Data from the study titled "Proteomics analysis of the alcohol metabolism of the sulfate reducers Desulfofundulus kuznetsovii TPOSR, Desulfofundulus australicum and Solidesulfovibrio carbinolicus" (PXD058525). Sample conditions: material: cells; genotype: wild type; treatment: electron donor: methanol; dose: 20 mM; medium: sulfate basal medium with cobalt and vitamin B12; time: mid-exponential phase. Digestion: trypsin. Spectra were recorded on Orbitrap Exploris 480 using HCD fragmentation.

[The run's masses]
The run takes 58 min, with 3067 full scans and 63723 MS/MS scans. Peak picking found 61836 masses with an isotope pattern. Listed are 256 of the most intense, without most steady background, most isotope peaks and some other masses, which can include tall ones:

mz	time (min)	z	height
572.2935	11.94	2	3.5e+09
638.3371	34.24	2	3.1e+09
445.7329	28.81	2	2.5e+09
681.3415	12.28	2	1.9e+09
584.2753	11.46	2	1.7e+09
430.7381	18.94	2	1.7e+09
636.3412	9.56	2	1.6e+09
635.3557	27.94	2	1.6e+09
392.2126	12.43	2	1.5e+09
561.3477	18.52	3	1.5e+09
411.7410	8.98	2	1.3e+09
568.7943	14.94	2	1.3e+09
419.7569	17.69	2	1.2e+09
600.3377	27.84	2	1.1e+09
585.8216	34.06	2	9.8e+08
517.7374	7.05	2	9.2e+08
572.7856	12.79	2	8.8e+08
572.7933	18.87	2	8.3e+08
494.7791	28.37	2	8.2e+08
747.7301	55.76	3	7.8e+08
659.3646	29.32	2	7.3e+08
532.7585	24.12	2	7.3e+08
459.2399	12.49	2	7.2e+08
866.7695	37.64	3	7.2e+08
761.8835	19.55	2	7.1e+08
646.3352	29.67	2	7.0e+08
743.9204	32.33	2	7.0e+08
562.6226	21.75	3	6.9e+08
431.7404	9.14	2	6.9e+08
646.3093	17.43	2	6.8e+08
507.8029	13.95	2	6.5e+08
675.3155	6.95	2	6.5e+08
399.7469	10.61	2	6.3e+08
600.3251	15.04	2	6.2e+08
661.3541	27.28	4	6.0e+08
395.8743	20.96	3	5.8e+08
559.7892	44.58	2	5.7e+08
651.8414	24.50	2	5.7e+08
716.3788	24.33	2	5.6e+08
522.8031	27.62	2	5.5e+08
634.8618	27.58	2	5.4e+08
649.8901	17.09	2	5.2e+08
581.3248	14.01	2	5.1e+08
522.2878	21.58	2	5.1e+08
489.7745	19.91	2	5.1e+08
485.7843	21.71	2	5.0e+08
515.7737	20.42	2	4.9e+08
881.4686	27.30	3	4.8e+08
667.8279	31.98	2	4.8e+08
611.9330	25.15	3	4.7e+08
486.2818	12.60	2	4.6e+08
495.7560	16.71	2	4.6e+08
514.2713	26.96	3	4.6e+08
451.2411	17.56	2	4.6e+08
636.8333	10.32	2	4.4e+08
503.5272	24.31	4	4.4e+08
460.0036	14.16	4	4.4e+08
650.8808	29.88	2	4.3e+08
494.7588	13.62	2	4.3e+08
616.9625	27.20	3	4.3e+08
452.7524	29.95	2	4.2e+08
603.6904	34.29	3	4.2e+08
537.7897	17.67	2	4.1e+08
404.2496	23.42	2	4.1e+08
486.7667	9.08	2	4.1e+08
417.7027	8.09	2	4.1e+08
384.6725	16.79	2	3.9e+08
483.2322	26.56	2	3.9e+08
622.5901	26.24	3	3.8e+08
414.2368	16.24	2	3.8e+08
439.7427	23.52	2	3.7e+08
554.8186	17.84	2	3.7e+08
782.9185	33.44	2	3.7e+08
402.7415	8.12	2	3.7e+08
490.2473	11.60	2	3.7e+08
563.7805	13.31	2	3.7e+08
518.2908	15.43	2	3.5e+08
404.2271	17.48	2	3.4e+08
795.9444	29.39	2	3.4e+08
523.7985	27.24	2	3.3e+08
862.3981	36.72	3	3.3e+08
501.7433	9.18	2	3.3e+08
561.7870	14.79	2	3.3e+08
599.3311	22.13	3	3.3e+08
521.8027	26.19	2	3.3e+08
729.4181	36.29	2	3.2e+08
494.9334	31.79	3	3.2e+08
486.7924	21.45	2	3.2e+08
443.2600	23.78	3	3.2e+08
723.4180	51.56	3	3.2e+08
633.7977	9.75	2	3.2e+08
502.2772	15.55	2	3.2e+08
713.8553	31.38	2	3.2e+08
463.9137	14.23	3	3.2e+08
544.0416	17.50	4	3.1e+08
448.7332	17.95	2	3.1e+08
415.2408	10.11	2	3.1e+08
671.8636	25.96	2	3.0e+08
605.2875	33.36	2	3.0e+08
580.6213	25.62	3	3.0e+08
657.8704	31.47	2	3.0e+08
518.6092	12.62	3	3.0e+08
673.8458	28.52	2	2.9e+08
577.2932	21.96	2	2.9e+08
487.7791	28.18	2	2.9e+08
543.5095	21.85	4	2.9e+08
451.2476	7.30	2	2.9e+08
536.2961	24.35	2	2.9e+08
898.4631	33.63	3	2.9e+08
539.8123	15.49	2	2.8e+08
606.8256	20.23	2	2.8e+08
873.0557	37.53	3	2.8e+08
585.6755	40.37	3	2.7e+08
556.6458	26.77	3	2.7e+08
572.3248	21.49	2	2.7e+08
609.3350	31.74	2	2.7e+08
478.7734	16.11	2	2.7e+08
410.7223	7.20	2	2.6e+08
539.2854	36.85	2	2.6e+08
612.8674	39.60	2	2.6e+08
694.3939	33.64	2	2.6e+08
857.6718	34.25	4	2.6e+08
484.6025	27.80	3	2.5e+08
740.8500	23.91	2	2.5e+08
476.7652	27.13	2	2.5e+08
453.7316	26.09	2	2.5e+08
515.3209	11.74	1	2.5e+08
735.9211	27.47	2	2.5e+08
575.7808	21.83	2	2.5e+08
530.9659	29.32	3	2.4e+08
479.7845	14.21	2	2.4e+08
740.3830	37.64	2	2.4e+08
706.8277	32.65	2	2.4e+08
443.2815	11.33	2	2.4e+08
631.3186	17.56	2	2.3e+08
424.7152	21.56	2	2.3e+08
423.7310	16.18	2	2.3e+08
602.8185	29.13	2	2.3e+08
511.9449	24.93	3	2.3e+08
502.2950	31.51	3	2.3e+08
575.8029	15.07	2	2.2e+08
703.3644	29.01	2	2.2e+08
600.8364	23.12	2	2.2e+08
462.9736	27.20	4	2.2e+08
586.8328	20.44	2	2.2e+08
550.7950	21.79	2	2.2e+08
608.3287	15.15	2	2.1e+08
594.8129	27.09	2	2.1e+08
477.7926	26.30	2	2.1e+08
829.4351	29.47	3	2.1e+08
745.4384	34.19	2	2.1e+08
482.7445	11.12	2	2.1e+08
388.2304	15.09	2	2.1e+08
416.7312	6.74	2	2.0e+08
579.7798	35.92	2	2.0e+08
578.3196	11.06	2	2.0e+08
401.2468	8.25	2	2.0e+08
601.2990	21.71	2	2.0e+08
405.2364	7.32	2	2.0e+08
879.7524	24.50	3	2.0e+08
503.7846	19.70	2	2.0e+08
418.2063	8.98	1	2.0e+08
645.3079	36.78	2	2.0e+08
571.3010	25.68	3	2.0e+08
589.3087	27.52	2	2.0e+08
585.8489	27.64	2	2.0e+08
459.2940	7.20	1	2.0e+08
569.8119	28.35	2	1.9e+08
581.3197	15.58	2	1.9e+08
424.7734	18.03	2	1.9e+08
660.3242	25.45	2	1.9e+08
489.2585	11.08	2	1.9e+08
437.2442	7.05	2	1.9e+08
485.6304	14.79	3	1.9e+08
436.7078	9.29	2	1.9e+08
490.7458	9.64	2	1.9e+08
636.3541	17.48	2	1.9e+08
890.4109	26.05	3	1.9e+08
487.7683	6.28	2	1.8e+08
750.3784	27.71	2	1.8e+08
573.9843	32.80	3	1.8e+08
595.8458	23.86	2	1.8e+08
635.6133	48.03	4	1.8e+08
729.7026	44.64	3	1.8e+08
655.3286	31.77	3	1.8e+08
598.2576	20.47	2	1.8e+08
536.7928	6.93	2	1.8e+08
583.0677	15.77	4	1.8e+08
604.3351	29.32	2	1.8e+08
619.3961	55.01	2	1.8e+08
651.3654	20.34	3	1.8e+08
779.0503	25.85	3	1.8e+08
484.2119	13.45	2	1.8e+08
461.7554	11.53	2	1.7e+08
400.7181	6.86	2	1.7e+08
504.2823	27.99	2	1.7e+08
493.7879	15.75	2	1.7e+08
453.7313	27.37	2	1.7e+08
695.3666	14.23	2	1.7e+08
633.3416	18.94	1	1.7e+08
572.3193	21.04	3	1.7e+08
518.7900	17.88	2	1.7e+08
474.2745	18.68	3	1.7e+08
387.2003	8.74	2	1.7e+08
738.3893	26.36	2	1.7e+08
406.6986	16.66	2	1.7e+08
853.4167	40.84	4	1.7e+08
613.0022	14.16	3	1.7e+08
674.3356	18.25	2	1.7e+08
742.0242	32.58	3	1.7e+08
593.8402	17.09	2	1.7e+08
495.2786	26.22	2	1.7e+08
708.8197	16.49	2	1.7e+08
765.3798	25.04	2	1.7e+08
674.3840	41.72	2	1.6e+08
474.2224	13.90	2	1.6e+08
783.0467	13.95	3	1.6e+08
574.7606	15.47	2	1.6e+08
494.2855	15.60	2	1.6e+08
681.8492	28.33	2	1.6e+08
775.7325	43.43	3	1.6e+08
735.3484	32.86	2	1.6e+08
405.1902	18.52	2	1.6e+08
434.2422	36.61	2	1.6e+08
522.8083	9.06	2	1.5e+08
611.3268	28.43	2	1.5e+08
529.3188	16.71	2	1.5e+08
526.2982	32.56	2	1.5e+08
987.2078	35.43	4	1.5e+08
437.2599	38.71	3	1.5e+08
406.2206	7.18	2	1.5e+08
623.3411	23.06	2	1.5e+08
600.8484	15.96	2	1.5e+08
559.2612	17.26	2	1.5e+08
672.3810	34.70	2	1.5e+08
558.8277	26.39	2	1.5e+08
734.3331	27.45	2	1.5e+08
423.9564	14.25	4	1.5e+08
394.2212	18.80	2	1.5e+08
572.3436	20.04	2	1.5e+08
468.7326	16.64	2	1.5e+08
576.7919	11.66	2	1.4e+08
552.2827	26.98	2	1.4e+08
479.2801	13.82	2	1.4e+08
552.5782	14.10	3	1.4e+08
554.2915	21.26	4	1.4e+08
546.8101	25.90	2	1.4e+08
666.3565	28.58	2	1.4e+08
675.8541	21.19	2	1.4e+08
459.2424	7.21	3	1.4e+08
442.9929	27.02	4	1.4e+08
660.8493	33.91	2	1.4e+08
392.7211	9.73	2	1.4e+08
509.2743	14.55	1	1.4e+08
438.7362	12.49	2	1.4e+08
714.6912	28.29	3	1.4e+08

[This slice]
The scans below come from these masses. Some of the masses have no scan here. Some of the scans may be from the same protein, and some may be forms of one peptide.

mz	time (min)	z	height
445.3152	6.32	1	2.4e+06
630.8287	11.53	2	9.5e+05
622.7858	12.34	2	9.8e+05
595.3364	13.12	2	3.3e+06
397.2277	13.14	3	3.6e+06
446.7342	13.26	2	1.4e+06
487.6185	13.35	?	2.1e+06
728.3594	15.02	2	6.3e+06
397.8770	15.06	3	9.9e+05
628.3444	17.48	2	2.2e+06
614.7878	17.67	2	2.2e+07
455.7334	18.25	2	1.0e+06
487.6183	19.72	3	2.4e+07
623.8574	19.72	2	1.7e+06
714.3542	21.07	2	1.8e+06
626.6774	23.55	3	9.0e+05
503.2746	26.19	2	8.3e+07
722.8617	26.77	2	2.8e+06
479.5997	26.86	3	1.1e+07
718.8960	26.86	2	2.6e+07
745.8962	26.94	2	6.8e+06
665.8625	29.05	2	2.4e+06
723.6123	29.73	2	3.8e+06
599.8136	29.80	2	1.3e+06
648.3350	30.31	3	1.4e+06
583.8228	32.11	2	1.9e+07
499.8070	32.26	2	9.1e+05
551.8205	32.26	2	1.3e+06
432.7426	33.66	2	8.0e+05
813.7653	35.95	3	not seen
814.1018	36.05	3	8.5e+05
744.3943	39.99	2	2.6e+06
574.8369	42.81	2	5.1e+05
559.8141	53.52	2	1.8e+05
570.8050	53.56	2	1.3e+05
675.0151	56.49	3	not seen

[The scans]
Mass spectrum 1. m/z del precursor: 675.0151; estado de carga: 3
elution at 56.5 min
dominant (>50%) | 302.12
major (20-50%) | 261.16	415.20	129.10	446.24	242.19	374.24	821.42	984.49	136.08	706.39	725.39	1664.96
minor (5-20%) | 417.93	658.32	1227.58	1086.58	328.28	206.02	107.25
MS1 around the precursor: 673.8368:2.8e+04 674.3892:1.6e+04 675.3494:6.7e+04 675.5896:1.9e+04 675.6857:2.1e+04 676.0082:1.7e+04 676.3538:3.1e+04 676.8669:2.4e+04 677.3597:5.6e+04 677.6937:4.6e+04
Rank 1: TGGPVAELAATAYDFLAEAR (confidence 0.90)
Peak identities: {"imm. Y": 136.08, "y4": 446.24, "y6": 706.39, "b8": 725.39, "y7": 821.42, "y8": 984.49}

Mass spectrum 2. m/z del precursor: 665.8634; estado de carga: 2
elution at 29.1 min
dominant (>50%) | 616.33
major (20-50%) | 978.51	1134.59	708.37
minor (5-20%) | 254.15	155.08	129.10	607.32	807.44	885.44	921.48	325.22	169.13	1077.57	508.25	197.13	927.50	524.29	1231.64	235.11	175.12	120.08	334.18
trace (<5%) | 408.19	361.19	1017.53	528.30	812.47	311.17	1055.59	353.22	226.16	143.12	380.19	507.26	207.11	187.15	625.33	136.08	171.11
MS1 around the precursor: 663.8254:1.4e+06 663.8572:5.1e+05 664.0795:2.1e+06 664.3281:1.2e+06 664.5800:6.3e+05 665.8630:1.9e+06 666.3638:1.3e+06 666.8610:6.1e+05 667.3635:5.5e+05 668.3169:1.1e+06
Rank 1: VPGVGNVTVFGER (confidence 0.99)
Peak identities: {"imm. F": 120.08, "internal PG": 155.08, "a2": 169.13, "y1": 175.12, "b2": 197.13, "a3": 226.16, "b3": 254.15, "internal PGVG": 311.17, "a4": 325.22, "b4": 353.22, "y3": 361.19, "b6-NH3": 507.26, "y4": 508.25, "b6": 524.29, "y5": 607.32, "y12^2": 616.33, "y6": 708.37, "y7": 807.44, "y8": 921.48, "y9": 978.51, "y10": 1077.57, "y11": 1134.59}

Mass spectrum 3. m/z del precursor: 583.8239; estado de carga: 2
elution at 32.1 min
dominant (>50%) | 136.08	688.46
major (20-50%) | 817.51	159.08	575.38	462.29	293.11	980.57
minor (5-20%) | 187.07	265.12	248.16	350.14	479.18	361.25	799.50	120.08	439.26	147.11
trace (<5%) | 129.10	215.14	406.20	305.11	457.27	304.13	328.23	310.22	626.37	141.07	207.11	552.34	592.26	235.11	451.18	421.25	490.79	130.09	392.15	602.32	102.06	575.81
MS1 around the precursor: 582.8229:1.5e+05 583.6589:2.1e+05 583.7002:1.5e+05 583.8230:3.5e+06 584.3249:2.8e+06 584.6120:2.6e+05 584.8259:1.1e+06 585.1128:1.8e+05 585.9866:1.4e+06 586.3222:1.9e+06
Rank 1: DAYEIITLTK (confidence 0.99)
Peak identities: {"imm. E": 102.06, "y1-H2O": 129.10, "y1-NH3": 130.09, "imm. Y": 136.08, "y1": 147.11, "a2": 159.08, "b2": 187.07, "internal AY-CO": 207.11, "internal IT": 215.14, "internal AY": 235.11, "y2": 248.16, "internal YE-CO": 265.12, "internal YE": 293.11, "internal IIT-H2O": 310.22, "internal IIT": 328.23, "b3": 350.14, "y3": 361.25, "internal YEI": 406.20, "a4": 451.18, "internal EIIT": 457.27, "y4": 462.29, "b4": 479.18, "y8^2": 490.79, "y5": 575.38, "b5": 592.26, "y6": 688.46, "y7-H2O": 799.50, "y7": 817.51, "y8": 980.57}

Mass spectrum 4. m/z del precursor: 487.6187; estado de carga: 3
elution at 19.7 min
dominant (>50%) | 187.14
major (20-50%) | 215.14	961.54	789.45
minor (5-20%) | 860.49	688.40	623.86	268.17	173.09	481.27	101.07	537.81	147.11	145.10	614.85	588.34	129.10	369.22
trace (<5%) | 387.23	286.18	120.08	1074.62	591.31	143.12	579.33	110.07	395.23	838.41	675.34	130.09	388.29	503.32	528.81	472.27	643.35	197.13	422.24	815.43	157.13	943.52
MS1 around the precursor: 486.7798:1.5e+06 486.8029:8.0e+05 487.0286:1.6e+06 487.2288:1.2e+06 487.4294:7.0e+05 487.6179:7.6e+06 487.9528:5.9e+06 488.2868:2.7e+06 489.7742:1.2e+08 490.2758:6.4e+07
Rank 1: TLATLTATGQDKIK (confidence 0.99)
Peak identities: {"imm. Q": 101.07, "y1-H2O": 129.10, "y1-NH3": 130.09, "internal AT-CO": 145.10, "y1": 147.11, "internal AT": 173.09, "a2": 187.14, "b2-H2O": 197.13, "b2": 215.14, "b3-H2O": 268.17, "b3": 286.18, "b4-H2O": 369.22, "b4": 387.23, "y3": 388.29, "y7^2": 395.23, "y9-H2O^2": 472.27, "y9^2": 481.27, "y4": 503.32, "y10-H2O^2": 528.81, "y10^2": 537.81, "y11-H2O^2": 579.33, "y11^2": 588.34, "y12-H2O^2": 614.85, "y12^2": 623.86, "y6": 688.40, "y7": 789.45, "y8": 860.49, "y9-H2O": 943.52, "y9": 961.54, "y10": 1074.62}

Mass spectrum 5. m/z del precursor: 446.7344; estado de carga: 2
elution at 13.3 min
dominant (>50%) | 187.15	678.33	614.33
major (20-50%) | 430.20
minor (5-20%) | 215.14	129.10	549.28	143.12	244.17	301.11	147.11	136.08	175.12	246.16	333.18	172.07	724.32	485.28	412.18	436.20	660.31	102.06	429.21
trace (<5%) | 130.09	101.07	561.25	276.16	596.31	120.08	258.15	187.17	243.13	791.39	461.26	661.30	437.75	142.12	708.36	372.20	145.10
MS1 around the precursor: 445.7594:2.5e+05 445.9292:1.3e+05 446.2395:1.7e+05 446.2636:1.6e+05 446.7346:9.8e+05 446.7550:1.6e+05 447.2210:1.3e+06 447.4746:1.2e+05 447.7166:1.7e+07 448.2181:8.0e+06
Rank 1: TIEIM[Oxidation]NR (confidence 0.95)
Peak identities: {"imm. E": 102.06, "y1": 175.12, "a2": 187.15, "b2": 215.14, "internal IE": 243.13, "y3-CH4SO": 372.20, "y3": 436.20, "y4-CH4SO": 485.28, "y4": 549.28, "y5-CH4SO": 614.33, "y5-H2O": 660.31, "y5-NH3": 661.30, "y5": 678.33}

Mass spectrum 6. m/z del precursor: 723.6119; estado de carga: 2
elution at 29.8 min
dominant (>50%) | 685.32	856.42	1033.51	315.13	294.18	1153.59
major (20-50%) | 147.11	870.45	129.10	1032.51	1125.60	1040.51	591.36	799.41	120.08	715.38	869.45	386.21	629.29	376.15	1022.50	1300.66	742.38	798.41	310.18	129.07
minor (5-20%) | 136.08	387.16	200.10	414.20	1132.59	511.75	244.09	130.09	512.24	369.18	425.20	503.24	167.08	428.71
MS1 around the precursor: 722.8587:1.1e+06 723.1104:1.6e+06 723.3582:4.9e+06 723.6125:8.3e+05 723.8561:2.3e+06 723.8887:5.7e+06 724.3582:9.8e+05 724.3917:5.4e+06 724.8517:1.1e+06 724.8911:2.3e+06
Rank 1: none found

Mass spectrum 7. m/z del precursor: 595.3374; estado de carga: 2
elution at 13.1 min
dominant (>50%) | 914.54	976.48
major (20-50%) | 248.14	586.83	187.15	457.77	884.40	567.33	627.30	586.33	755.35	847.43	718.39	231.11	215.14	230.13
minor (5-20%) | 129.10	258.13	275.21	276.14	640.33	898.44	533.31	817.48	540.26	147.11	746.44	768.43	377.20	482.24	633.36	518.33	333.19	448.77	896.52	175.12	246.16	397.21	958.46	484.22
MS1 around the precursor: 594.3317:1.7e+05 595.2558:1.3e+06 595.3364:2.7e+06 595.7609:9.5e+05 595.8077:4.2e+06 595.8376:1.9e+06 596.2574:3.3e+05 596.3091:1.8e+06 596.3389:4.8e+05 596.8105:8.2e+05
Rank 1: QFPALDKDKK (confidence 0.99)
Peak identities: {"y1-H2O": 129.10, "y1": 147.11, "a2": 248.14, "b2-H2O": 258.13, "y2": 275.21, "b2": 276.14, "internal PALD": 397.21, "y8-H2O^2": 448.77, "y8^2": 457.77, "y4": 518.33, "precursor-H2O^2": 586.33, "precursor-NH3^2": 586.83, "y5": 633.36, "internal PALDKD": 640.33, "y6": 746.44, "y7": 817.48, "y8-H2O": 896.52, "b8-NH3": 898.44, "y8": 914.54}
Further peaks fit a co-eluting peptide: ASM[Oxidation]EQSYMAR, 2+, precursor 595.26. Ions: y1 175.12, y2 246.16, y3 377.20, y4 540.26, y5 627.30, y6 755.35, y7 884.40

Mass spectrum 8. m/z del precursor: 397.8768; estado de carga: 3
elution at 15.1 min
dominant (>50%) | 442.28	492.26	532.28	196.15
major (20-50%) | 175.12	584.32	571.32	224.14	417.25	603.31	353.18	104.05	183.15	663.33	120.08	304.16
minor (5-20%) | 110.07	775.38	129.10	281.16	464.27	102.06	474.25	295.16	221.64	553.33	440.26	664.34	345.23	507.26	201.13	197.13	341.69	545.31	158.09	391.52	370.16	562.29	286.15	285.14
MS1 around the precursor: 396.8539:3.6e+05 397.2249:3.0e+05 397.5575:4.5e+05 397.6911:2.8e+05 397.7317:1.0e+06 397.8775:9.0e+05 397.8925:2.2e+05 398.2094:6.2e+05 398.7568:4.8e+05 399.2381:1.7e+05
Rank 1: FRTSPADIER (confidence 0.99)
Peak identities: {"imm. E": 102.06, "imm. F": 120.08, "y1-NH3": 158.09, "y1": 175.12, "y2-H2O": 286.15, "b5^2": 295.16, "y2": 304.16, "y3": 417.25, "a4": 464.27, "b4-H2O": 474.25, "b4": 492.26, "y4": 532.28, "y5": 603.31, "b7": 775.38}

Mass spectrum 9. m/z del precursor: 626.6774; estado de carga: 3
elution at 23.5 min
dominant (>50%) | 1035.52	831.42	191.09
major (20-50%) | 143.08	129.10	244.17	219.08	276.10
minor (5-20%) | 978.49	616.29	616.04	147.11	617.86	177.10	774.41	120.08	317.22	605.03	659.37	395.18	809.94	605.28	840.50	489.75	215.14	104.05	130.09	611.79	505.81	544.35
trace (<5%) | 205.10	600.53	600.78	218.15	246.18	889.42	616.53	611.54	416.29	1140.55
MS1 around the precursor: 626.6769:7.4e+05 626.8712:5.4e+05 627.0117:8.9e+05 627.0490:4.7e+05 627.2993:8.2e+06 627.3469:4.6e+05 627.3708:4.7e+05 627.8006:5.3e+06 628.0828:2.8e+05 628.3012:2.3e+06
Rank 1: MKLDTEKAQVVLYDPK (confidence 0.60); alternatively something else (confidence 0.40)
Peak identities: {"imm. M": 104.05, "y1-H2O": 129.10, "y1-NH3": 130.09, "y1": 147.11, "y2": 244.17, "y14^2": 809.94}
Further peaks fit a co-eluting peptide: SMGFGDDQVAVK, 2+, precursor 627.30. Ions: b2 219.08, y2 246.18, b3 276.10, y3 317.22, y5 544.35, y6 659.37, y8 831.42, y9 978.49, y10 1035.52

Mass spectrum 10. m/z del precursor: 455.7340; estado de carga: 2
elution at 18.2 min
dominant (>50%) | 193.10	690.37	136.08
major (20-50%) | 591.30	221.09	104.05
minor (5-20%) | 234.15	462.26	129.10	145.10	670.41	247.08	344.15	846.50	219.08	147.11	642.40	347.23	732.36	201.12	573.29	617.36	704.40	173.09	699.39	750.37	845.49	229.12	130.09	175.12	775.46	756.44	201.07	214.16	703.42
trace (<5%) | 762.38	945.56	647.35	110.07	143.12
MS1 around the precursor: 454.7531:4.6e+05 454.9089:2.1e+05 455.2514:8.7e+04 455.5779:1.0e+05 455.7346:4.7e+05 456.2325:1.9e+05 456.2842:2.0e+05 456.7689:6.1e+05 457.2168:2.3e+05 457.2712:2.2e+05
Rank 1: GYVEDLSK (confidence 0.99)
Peak identities: {"y1-H2O": 129.10, "y1-NH3": 130.09, "imm. Y": 136.08, "y1": 147.11, "a2": 193.10, "internal LS": 201.12, "b2": 221.09, "internal VE": 229.12, "y2": 234.15, "internal VED": 344.15, "y3": 347.23, "y4": 462.26, "y5-H2O": 573.29, "y5": 591.30, "y6": 690.37}

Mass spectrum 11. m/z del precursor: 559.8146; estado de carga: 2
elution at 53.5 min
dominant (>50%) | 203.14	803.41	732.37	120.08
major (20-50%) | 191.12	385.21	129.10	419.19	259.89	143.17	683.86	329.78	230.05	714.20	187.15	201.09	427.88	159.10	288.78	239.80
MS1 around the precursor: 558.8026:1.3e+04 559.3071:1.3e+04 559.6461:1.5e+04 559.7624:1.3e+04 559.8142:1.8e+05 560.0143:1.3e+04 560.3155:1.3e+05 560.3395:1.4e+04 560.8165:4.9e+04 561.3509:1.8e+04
Rank 1: AFAEALEAILA (confidence 0.90)
Peak identities: {"imm. F": 120.08, "a2": 191.12, "internal AE": 201.09, "y2": 203.14, "internal AEAL": 385.21, "b4": 419.19, "b7": 732.37, "b8": 803.41}

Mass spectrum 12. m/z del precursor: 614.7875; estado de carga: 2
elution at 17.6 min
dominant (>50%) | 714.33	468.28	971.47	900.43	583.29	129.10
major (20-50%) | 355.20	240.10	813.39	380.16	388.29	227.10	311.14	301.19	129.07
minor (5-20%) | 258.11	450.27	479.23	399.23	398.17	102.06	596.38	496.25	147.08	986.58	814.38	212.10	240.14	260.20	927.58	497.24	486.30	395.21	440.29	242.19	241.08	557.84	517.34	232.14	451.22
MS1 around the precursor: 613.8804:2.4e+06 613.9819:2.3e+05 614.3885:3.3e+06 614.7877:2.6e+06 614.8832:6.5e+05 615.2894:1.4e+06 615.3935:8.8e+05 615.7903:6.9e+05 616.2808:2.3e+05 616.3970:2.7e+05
Rank 1: EQASVMSTYGR (confidence 0.99)
Peak identities: {"a1": 102.06, "y2": 232.14, "b2-H2O": 240.10, "b2": 258.11, "b3-H2O": 311.14, "y3": 395.21, "b4-H2O": 398.17, "y4-NH3": 479.23, "y4": 496.25, "b5-H2O": 497.24, "y5": 583.29, "y6": 714.33, "y7": 813.39, "y8": 900.43, "y9": 971.47}

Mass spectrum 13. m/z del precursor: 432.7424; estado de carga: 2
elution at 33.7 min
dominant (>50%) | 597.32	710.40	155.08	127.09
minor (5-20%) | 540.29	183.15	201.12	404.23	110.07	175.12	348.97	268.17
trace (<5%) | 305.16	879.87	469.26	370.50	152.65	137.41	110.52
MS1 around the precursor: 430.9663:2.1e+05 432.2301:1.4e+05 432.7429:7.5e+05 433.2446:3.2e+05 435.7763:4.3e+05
Rank 1: GPLGAFFR (confidence 0.99)
Peak identities: {"a2": 127.09, "b2": 155.08, "y1": 175.12, "b3": 268.17, "y2-NH3": 305.16, "y7^2": 404.23, "y3": 469.26, "y4": 540.29, "y5": 597.32, "y6": 710.40}

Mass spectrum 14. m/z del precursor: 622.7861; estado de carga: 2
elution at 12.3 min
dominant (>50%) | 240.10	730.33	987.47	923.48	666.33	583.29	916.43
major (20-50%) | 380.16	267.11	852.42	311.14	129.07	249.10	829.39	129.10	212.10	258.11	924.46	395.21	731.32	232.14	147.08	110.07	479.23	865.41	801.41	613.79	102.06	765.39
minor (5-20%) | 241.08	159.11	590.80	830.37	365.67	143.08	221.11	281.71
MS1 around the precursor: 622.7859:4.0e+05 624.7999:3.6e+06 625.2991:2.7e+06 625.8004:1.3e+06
Compared with scan 12, the neutral mass is about 16.00 Da heavier. The peaks in common include scan 12's b2, y2, y3 and y5. Shifted by that mass: that scan's y6 to 730.33, y7 to 829.39, y8 to 916.43, y9 to 987.47.
Rank 1: EQASVM[Oxidation]STYGR (confidence 0.99)
Peak identities: {"a1": 102.06, "y2": 232.14, "b2-H2O": 240.10, "b2-NH3": 241.08, "b2": 258.11, "b3-H2O": 311.14, "y6^2": 365.67, "y3": 395.21, "y4-NH3": 479.23, "y5": 583.29, "y6-CH4SO": 666.33, "y6": 730.33, "b7-H2O": 731.32, "y7-CH4SO": 765.39, "y7": 829.39, "y8-CH4SO": 852.42, "y8": 916.43, "y9": 987.47}

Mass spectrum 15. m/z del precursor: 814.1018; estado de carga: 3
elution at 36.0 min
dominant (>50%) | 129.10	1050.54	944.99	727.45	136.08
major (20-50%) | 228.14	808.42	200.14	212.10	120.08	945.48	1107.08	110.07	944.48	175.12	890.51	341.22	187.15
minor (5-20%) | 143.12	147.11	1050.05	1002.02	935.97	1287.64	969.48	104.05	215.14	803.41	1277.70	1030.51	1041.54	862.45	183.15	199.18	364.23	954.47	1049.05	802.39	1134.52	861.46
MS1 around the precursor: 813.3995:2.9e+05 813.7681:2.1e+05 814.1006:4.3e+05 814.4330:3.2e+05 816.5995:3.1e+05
Rank 1: QVLPNPWDN[Deamidated]VEEKYPVGSIVR (confidence 0.65); alternatively QVLPNPWDNVEEKYPVGSIVR with an M+1 precursor (confidence 0.05); alternatively QVLPN[Deamidated]PWDNVEEKYPVGSIVR (confidence 0.05); alternatively something else (confidence 0.25)
Peak identities (top candidate): {"imm. Y": 136.08, "y1": 175.12, "a2": 200.14, "internal PN": 212.10, "b2": 228.14, "b3": 341.22, "y7^2": 364.23, "y7": 727.45, "y14^2": 803.41, "precursor-NH3^3": 808.42, "y8": 890.51, "y16-H2O^2": 935.97, "y16^2": 944.99, "y17^2": 1002.02, "y18-H2O^2": 1041.54, "y18^2": 1050.54, "y19^2": 1107.08}

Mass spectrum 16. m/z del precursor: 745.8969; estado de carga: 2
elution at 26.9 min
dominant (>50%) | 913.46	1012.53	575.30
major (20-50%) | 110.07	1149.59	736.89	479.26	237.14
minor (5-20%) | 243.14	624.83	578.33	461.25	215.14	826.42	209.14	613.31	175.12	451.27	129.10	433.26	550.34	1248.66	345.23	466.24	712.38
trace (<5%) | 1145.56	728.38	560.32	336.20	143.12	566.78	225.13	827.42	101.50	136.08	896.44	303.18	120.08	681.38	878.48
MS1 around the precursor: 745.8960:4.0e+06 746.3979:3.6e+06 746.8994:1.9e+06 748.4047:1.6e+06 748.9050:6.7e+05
Rank 1: ELVHVSNVFYQR (confidence 0.99)
Peak identities: {"imm. H": 110.07, "imm. F": 120.08, "imm. Y": 136.08, "y1": 175.12, "internal VH-CO": 209.14, "a2": 215.14, "b2-H2O": 225.13, "internal VH": 237.14, "b2": 243.14, "y2": 303.18, "internal VHV": 336.20, "a4": 451.27, "b4-H2O": 461.25, "y3": 466.24, "b4": 479.26, "a5": 550.34, "b5-H2O": 560.32, "y9-NH3^2": 566.78, "y9^2": 575.30, "b5": 578.33, "y4": 613.31, "y10^2": 624.83, "y11^2": 681.38, "y5": 712.38, "precursor-H2O^2": 736.89, "y6": 826.42, "b8": 878.48, "y7-NH3": 896.44, "y7": 913.46, "y8": 1012.53, "y9": 1149.59, "y10": 1248.66}

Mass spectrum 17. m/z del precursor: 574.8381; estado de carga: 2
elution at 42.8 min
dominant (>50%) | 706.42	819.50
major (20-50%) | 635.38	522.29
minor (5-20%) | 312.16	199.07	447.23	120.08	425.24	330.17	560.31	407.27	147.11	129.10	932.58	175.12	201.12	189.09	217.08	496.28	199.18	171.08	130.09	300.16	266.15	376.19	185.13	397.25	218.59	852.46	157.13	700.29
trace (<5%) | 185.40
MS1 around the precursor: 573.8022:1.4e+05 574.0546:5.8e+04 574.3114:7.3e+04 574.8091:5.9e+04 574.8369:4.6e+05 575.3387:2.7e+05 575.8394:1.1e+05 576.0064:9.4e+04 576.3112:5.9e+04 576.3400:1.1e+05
Rank 1: ESLLAIDFLK (confidence 0.99)
Peak identities: {"imm. F": 120.08, "y1-H2O": 129.10, "y1-NH3": 130.09, "y1": 147.11, "internal LA-CO": 157.13, "internal LA": 185.13, "a2": 189.09, "b2-H2O": 199.07, "internal SL": 201.12, "b2": 217.08, "internal AID": 300.16, "b3-H2O": 312.16, "b3": 330.17, "internal IDF": 376.19, "y3": 407.27, "b4-H2O": 425.24, "internal AIDF": 447.23, "b5-H2O": 496.28, "y4": 522.29, "y5": 635.38, "y6": 706.42, "y7": 819.50, "y8": 932.58}

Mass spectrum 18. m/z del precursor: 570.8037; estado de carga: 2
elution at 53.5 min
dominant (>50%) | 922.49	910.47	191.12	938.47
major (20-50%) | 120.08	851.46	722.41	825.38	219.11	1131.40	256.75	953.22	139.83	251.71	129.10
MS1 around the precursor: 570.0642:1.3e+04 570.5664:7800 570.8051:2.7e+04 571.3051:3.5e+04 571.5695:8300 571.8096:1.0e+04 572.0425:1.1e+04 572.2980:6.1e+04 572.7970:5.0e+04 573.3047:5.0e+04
Rank 1: AFAEALEAILA with a sodium ion in place of a proton (+21.982 Da); the site is not settled (confidence 0.90)
Peak identities: {"imm. F": 120.08, "a2": 191.12, "b2": 219.11, "y7": 722.41, "b8": 825.38, "y8": 851.46, "a9": 910.47, "y9": 922.49, "b9": 938.47}

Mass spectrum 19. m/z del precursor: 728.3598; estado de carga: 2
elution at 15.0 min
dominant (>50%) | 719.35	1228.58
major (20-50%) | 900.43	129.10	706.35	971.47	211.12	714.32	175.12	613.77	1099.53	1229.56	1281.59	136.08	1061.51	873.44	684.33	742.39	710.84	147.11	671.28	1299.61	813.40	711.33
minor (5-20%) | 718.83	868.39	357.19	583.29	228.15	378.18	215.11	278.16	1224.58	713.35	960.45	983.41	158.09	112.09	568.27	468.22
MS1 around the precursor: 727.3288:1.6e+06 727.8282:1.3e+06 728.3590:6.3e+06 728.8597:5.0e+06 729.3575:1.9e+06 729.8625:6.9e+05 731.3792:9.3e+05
Against scan 12, this peptide measures about 227.14 Da heavier. Shared peaks include that scan's y5, y6, y7, y8 and y9.
Rank 1: AREQASVMSTYGR (confidence 0.99)
Peak identities: {"imm. R-NH3": 112.09, "imm. Y": 136.08, "y1-NH3": 158.09, "y1": 175.12, "b2-NH3": 211.12, "y2-NH3": 215.11, "b2": 228.15, "b3": 357.19, "y3-NH3": 378.18, "b4-NH3": 468.22, "y5": 583.29, "y12-NH3^2": 684.33, "y6": 714.32, "precursor-H2O^2": 719.35, "b7": 742.39, "y7": 813.40, "b8": 873.44, "y8": 900.43, "b9": 960.45, "y9": 971.47, "b10": 1061.51, "y10": 1099.53, "b11": 1224.58, "y11": 1228.58, "b12": 1281.59}

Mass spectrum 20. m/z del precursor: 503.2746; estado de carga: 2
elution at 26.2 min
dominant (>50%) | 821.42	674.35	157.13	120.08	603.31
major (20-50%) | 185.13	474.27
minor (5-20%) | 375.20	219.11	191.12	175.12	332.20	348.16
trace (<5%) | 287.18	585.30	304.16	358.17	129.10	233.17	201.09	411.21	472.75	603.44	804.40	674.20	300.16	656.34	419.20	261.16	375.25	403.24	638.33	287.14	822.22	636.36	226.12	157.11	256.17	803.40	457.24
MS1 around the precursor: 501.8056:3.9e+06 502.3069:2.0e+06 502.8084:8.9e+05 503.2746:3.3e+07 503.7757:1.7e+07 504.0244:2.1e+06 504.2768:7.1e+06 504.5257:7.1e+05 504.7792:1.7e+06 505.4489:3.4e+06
Rank 1: ALFAEVAER (confidence 0.99)
Peak identities: {"imm. F": 120.08, "y1-H2O": 157.11, "a2": 157.13, "y1": 175.12, "b2": 185.13, "internal FA-CO": 191.12, "internal AE": 201.09, "internal FA": 219.11, "internal LF-CO": 233.17, "internal LF": 261.16, "y2-NH3": 287.14, "internal AEV": 300.16, "y2": 304.16, "b3": 332.20, "internal FAE": 348.16, "y3-NH3": 358.17, "y3": 375.20, "b4": 403.24, "y7^2": 411.21, "y4-NH3": 457.24, "y4": 474.27, "y5-H2O": 585.30, "y5": 603.31, "y6-H2O": 656.34, "y6": 674.35, "y7-H2O": 803.40, "y7": 821.42}

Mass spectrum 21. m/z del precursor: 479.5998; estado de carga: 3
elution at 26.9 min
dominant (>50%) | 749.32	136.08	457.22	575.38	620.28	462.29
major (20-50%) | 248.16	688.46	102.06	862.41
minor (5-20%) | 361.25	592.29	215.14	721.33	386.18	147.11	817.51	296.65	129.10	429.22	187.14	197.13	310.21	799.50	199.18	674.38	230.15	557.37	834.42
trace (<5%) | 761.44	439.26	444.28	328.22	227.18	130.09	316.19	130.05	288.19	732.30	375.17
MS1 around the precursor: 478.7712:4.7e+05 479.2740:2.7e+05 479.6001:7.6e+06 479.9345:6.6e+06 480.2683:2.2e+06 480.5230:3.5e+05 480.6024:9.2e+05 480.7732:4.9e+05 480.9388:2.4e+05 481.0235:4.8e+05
Compared with scan 3, this peptide measures about 270.14 Da heavier. Shared peaks include scan 3's y1, y2, y3, y4, y5, y6 and y7. Shifted by that mass: that scan's b2 to 457.22 (b4 here), b3 to 620.28 (b5 here), b4 to 749.32 (b6 here), b5 to 862.41 (b7 here).
Rank 1: NRDAYEIITLTK (confidence 0.99)
Peak identities: {"imm. E": 102.06, "y1-H2O": 129.10, "y1-NH3": 130.09, "imm. Y": 136.08, "y1": 147.11, "internal IT-CO": 187.14, "internal IT-H2O": 197.13, "internal II-CO": 199.18, "internal IT": 215.14, "internal II": 227.18, "y2-H2O": 230.15, "y2": 248.16, "y5^2": 288.19, "internal IIT-H2O": 310.21, "internal TLT": 316.19, "internal IIT": 328.22, "y3": 361.25, "b6^2": 375.17, "b3": 386.18, "y4-H2O": 444.28, "b4": 457.22, "y4": 462.29, "y5-H2O": 557.37, "y5": 575.38, "a5": 592.29, "b5": 620.28, "y6": 688.46, "a6": 721.33, "b6-NH3": 732.30, "b6": 749.32, "y7-H2O": 799.50, "y7": 817.51, "b7": 862.41}

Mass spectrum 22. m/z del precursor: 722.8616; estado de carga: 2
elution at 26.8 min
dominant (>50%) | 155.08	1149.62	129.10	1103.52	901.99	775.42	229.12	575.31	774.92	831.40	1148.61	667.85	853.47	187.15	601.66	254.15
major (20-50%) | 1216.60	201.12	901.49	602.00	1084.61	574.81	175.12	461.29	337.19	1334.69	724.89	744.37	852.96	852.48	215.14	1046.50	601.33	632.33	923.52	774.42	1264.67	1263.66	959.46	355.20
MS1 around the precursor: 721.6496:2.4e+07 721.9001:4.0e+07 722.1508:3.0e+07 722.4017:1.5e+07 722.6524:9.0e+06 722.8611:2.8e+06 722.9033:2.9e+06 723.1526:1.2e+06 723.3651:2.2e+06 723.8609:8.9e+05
Rank 1: VELGSQSYSAFTR (confidence 0.99)
Peak identities: {"y1": 175.12, "a2": 201.12, "b2": 229.12, "y6": 744.37, "y7": 831.40, "y8": 959.46, "y9": 1046.50, "y10": 1103.52, "y11": 1216.60}

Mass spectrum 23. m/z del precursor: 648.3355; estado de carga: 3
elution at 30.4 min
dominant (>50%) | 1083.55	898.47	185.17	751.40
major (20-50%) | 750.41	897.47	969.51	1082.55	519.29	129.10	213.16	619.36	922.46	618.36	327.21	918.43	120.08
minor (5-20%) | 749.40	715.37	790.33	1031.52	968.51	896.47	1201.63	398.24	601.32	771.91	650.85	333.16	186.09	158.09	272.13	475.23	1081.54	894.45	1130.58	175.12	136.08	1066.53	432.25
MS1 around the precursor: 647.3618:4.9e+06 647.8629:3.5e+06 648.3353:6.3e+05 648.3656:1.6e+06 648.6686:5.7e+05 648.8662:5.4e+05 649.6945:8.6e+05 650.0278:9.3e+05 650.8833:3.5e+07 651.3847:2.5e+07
Rank 1: VGDEIEVAVIKAEDNEGR (confidence 0.99)
Peak identities: {"a2": 129.10, "y1-NH3": 158.09, "y1": 175.12, "b3": 272.13, "y4": 475.23, "y11^2": 601.32, "y12^2": 650.85, "y13^2": 715.37, "y14^2": 771.91, "y7": 790.33, "b9-H2O": 894.45, "y8": 918.43, "y17^2": 922.46, "y9": 1031.52, "y10": 1130.58, "y11": 1201.63}
Further peaks fit a co-eluting peptide: VINAFMVSGVTR, 2+, precursor 647.36. Ions: b2 213.16, b3 327.21, b4 398.24, y5 519.29, y6 618.36, y7 749.40, y8 896.47

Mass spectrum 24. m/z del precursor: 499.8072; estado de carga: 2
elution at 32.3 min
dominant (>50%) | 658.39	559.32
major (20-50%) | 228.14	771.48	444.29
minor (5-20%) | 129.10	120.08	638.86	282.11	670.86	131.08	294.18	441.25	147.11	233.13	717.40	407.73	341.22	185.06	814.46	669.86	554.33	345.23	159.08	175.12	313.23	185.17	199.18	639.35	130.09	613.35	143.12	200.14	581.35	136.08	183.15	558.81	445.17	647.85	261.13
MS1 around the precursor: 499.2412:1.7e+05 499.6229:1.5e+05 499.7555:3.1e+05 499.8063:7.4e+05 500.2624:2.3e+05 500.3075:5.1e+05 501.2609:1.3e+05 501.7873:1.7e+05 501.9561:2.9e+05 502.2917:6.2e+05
Rank 1: GGLLVDVGLR (confidence 0.99)
Peak identities: {"y1": 175.12, "a3": 200.14, "b3": 228.14, "a4": 313.23, "b4": 341.22, "y3": 345.23, "y4": 444.29, "y5": 559.32, "y6": 658.39, "y7": 771.48}

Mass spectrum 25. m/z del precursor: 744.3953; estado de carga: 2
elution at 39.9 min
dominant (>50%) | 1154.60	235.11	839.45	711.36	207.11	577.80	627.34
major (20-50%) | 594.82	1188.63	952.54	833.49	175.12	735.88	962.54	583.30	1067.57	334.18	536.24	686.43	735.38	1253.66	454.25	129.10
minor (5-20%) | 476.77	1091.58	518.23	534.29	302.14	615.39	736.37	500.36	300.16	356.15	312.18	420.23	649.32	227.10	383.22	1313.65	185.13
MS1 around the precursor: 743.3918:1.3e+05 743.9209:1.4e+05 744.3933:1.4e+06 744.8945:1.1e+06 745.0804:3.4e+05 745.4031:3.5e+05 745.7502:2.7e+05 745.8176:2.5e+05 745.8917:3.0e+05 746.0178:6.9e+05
Rank 1: LADPEEFADIIVR (confidence 0.99)
Peak identities: {"y1": 175.12, "b2": 185.13, "b3": 300.16, "internal PEE": 356.15, "y4": 500.36, "y10^2": 594.82, "y5": 615.39, "y6": 686.43, "precursor-H2O^2": 735.38, "precursor-NH3^2": 735.88, "y7": 833.49, "y8": 962.54, "y9": 1091.58, "y10": 1188.63}

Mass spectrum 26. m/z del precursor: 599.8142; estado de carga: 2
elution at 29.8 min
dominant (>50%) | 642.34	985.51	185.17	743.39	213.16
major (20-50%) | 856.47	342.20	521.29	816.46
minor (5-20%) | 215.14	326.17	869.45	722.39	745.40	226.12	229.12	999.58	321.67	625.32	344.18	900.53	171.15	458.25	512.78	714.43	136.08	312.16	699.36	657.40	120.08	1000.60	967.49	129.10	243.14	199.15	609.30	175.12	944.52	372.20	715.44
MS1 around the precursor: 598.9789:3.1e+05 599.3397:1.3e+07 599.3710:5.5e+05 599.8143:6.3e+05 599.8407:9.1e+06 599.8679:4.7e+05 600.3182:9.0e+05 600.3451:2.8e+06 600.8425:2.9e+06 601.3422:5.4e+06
Rank 1: DTLFLNNYAK (confidence 0.90)
Peak identities: {"imm. F": 120.08, "y1-H2O": 129.10, "imm. Y": 136.08, "b3-H2O": 312.16, "y5": 609.30, "y6": 722.39, "y7": 869.45}
Further peaks fit a co-eluting peptide: LVEITPSPWR, 2+, precursor 599.34. Ions: y1 175.12, b2 213.16, b3 342.20, y3 458.25, y5 642.34, y6 743.39, y7 856.47, y8 985.51

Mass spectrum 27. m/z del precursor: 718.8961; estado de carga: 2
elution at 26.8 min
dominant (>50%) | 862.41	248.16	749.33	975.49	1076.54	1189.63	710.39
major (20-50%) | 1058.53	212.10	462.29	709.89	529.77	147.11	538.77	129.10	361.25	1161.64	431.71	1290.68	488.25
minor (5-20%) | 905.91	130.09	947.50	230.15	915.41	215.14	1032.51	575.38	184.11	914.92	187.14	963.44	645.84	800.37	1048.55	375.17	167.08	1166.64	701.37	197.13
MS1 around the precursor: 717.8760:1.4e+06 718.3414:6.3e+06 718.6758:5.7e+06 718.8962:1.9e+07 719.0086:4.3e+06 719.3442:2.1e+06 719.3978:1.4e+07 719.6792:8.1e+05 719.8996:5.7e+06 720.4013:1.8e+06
The same neutral mass as scan 21, in a different charge state and at about the same time. Recurring here: scan 21's b6, b6^2, b7, y1, y2, y3, y4 and y5.
Rank 1: NRDAYEIITLTK (confidence 0.99)
Peak identities: {"y1-H2O": 129.10, "y1-NH3": 130.09, "y1": 147.11, "internal IT-CO": 187.14, "internal IT-H2O": 197.13, "internal IT": 215.14, "y2-H2O": 230.15, "y2": 248.16, "y3": 361.25, "b6^2": 375.17, "b7^2": 431.71, "y4": 462.29, "b8^2": 488.25, "b9-H2O^2": 529.77, "b9^2": 538.77, "y5": 575.38, "b11^2": 645.84, "precursor-H2O^2": 709.89, "precursor-NH3^2": 710.39, "b6": 749.33, "b7": 862.41, "a8": 947.50, "b8": 975.49, "a9": 1048.55, "b9-H2O": 1058.53, "b9": 1076.54, "a10": 1161.64, "y10": 1166.64, "b10": 1189.63, "b11": 1290.68}

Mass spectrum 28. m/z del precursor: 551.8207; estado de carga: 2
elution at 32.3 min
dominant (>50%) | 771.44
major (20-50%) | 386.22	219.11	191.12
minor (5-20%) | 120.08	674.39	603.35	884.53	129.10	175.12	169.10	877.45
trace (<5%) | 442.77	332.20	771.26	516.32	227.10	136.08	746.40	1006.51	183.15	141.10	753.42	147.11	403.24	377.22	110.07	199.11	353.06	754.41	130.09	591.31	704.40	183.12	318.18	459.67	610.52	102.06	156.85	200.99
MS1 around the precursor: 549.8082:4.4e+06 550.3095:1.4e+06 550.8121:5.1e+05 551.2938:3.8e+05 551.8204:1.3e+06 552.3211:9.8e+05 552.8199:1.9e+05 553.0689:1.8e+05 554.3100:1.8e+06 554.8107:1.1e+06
Rank 1: AFLPASLVER (confidence 0.99)
Peak identities: {"imm. E": 102.06, "imm. F": 120.08, "internal PA-CO": 141.10, "internal PA": 169.10, "y1": 175.12, "a2": 191.12, "b2": 219.11, "b3": 332.20, "y7-H2O^2": 377.22, "y7^2": 386.22, "y3": 403.24, "y8^2": 442.77, "y4": 516.32, "y5": 603.35, "y6": 674.39, "y7-H2O": 753.42, "y7-NH3": 754.41, "y7": 771.44, "y8": 884.53}

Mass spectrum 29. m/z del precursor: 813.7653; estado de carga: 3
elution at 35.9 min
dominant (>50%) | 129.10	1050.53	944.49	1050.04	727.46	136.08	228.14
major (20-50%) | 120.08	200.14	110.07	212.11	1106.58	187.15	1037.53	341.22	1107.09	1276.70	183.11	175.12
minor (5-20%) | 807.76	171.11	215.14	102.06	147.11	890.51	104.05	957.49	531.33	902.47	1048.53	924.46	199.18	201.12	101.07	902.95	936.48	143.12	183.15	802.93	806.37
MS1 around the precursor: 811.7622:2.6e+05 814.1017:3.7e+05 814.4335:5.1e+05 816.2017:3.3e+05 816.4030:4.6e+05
Rank 1: QVLPNPWDNVEEKYPVGSIVR (confidence 0.90)
Peak identities: {"a1": 101.07, "imm. E": 102.06, "imm. Y": 136.08, "y1": 175.12, "internal SI-H2O": 183.11, "a2": 200.14, "internal SI": 201.12, "internal PN": 212.11, "b2": 228.14, "b3": 341.22, "y5": 531.33, "y7": 727.46, "y14^2": 802.93, "precursor-H2O^3": 807.76, "y8": 890.51, "y16^2": 944.49, "y18^2": 1050.04, "y19^2": 1106.58, "y11": 1276.70}

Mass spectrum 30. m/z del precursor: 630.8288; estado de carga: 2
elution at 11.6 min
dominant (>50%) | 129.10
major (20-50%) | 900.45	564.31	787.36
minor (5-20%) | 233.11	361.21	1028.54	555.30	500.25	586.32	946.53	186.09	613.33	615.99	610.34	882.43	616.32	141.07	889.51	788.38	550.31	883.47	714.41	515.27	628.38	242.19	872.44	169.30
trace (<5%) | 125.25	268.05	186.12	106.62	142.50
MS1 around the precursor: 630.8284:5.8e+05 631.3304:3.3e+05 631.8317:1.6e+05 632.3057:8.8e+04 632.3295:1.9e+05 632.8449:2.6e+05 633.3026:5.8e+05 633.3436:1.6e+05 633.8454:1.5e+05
Rank 1: GGAEGKGTEIKVD (confidence 0.99)
Peak identities: {"b3": 186.09, "internal GK": 186.12, "y2": 233.11, "internal IK": 242.19, "y3": 361.21, "b6": 500.25, "b12-H2O^2": 555.30, "b12^2": 564.31, "y5-NH3": 586.32, "b9": 787.36, "b10-H2O": 882.43, "y8": 889.51, "b10": 900.45, "y9": 946.53, "b11": 1028.54}

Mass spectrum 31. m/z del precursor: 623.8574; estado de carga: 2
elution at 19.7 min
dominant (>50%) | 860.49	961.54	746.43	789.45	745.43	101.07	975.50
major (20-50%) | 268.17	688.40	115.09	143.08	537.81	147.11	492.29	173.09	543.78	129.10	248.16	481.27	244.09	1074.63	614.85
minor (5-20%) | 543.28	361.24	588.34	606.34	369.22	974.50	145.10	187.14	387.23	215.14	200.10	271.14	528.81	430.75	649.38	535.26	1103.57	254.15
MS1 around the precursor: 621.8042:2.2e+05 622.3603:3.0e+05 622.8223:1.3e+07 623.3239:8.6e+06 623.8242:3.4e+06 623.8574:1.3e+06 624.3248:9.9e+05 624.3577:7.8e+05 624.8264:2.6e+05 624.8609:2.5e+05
Against scan 4, the neutral mass is about 214.13 Da lighter. The two peak together, so the shorter may have broken off the longer in the ion source. Shared peaks include that scan's y6, y7, y8, y9, y9^2, y10, y10^2 and y11^2. Shifted by that mass: that scan's b4 to 173.09 (b2 here).
Rank 1: ATLTATGQDKIK (confidence 0.99)
Peak identities: {"imm. Q": 101.07, "y1-H2O": 129.10, "a2": 145.10, "y1": 147.11, "b2": 173.09, "internal TL-CO": 187.14, "internal TL": 215.14, "internal QD": 244.09, "b3-H2O": 268.17, "b4-H2O": 369.22, "b4": 387.23, "y8^2": 430.75, "y9^2": 481.27, "y10-H2O^2": 528.81, "y10^2": 537.81, "y11^2": 588.34, "precursor-H2O^2": 614.85, "y6": 688.40, "y7": 789.45, "y8": 860.49, "y9": 961.54, "y10": 1074.63}

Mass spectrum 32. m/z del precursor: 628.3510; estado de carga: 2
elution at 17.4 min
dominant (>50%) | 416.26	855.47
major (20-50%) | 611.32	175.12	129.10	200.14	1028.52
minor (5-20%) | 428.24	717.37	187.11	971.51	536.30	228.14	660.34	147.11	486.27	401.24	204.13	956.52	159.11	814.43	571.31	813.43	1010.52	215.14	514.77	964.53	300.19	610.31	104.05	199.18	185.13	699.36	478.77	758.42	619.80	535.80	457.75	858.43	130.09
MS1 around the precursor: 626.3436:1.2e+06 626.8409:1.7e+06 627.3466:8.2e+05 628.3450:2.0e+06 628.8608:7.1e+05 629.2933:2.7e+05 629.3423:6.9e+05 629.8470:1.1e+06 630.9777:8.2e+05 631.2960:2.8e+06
Rank 1: SVLTPGQAAGGAVK (confidence 0.90)
Peak identities: {"y1-H2O": 129.10, "y1-NH3": 130.09, "y1": 147.11, "a2": 159.11, "b2": 187.11, "internal GAV": 228.14, "b3": 300.19, "b4": 401.24, "y10^2": 428.24, "y11^2": 478.77, "y9": 758.42, "y10": 855.47, "y11": 956.52}

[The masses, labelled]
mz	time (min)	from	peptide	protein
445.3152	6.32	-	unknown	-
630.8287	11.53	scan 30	GGAEGKGTEIKVD	Hydrophobe/amphiphile efflux-1 family RND transporter (A0A4P6I4X7)
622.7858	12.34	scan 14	EQASVM[Oxidation]STYGR	argD
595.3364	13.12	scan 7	QFPALDKDKK	DUF4881 domain-containing protein (A0A4P6HLX7)
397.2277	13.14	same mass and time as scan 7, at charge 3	QFPALDKDKK	DUF4881 domain-containing protein (A0A4P6HLX7)
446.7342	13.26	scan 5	TIEIM[Oxidation]NR	argD
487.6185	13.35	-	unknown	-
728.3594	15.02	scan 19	AREQASVMSTYGR	argD
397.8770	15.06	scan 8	FRTSPADIER	Hydrophobe/amphiphile efflux-1 family RND transporter (A0A4P6I4X7)
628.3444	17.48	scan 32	SVLTPGQAAGGAVK	rRNA methyltransferase (A0A4V0YQJ0)
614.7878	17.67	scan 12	EQASVMSTYGR	argD
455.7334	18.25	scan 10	GYVEDLSK	ispH
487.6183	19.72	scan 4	TLATLTATGQDKIK	argD
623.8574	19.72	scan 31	ATLTATGQDKIK	argD
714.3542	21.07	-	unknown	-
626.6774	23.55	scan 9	MKLDTEKAQVVLYDPK (uncertain)	DUF4881 domain-containing protein (A0A4P6HLX7), if the peptide is right
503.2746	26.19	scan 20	ALFAEVAER	argD
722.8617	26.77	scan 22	VELGSQSYSAFTR	Hydrophobe/amphiphile efflux-1 family RND transporter (A0A4P6I4X7)
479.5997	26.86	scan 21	NRDAYEIITLTK	argD
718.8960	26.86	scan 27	NRDAYEIITLTK	argD
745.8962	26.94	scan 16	ELVHVSNVFYQR	argD
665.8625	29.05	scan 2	VPGVGNVTVFGER	Hydrophobe/amphiphile efflux-1 family RND transporter (A0A4P6I4X7)
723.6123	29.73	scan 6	unknown	-
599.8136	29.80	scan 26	DTLFLNNYAK	Hydrophobe/amphiphile efflux-1 family RND transporter (A0A4P6I4X7)
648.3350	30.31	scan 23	VGDEIEVAVIKAEDNEGR	ispH
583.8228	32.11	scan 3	DAYEIITLTK	argD
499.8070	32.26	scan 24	GGLLVDVGLR	ispH
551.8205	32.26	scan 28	AFLPASLVER	ispH
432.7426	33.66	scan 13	GPLGAFFR	Hydrophobe/amphiphile efflux-1 family RND transporter (A0A4P6I4X7)
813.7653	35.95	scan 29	QVLPNPWDNVEEKYPVGSIVR	ispH
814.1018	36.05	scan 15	QVLPNPWDN[Deamidated]VEEKYPVGSIVR (uncertain)	ispH, if the peptide is right
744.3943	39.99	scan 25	LADPEEFADIIVR	Hydrophobe/amphiphile efflux-1 family RND transporter (A0A4P6I4X7)
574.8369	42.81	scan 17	ESLLAIDFLK	rRNA methyltransferase (A0A4V0YQJ0)
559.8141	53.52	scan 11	AFAEALEAILA	argD
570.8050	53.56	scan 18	AFAEALEAILA, carrying a sodium ion in place of a proton (+21.982 Da) at an undetermined site	argD
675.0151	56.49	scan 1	TGGPVAELAATAYDFLAEAR	Hydrophobe/amphiphile efflux-1 family RND transporter (A0A4P6I4X7)

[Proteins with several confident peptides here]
- Scans 1, 2, 8, 13, 22, 25, 26 and 30: 8 peptides of Hydrophobe/amphiphile efflux-1 family RND transporter (C3Y92_18235, A0A4P6I4X7, Solidesulfovibrio carbinolicus). These scans cover residues 150-159, 169-181, 241-253, 269-281, 506-513, 687-706, 777-786 and 1034-1046 of its 1046 residues.
- Scans 3, 4, 5, 11, 12, 14, 16, 18, 19, 20, 21, 27 and 31: 10 peptides of Acetylornithine aminotransferase (argD, A0A4P6HPV3, Solidesulfovibrio carbinolicus). These scans cover residues 10-22, 72-83, 127-138, 144-157, 297-303, 319-327 and 387-397 of its 397 residues.
- Scans 10, 23, 24, 28 and 29: 5 peptides of 4-hydroxy-3-methylbut-2-enyl diphosphate reductase (ispH, A0A1M6HHQ0, Desulfofundulus thermosubterraneus). These scans cover residues 391-408, 445-472 and 587-607 of its 709 residues. Scan 15 may belong here too.
- Scans 17 and 32: 2 peptides of rRNA methyltransferase (C3Y92_04130, A0A4V0YQJ0, Solidesulfovibrio carbinolicus). These scans cover residues 90-103 and 192-201 of its 250 residues.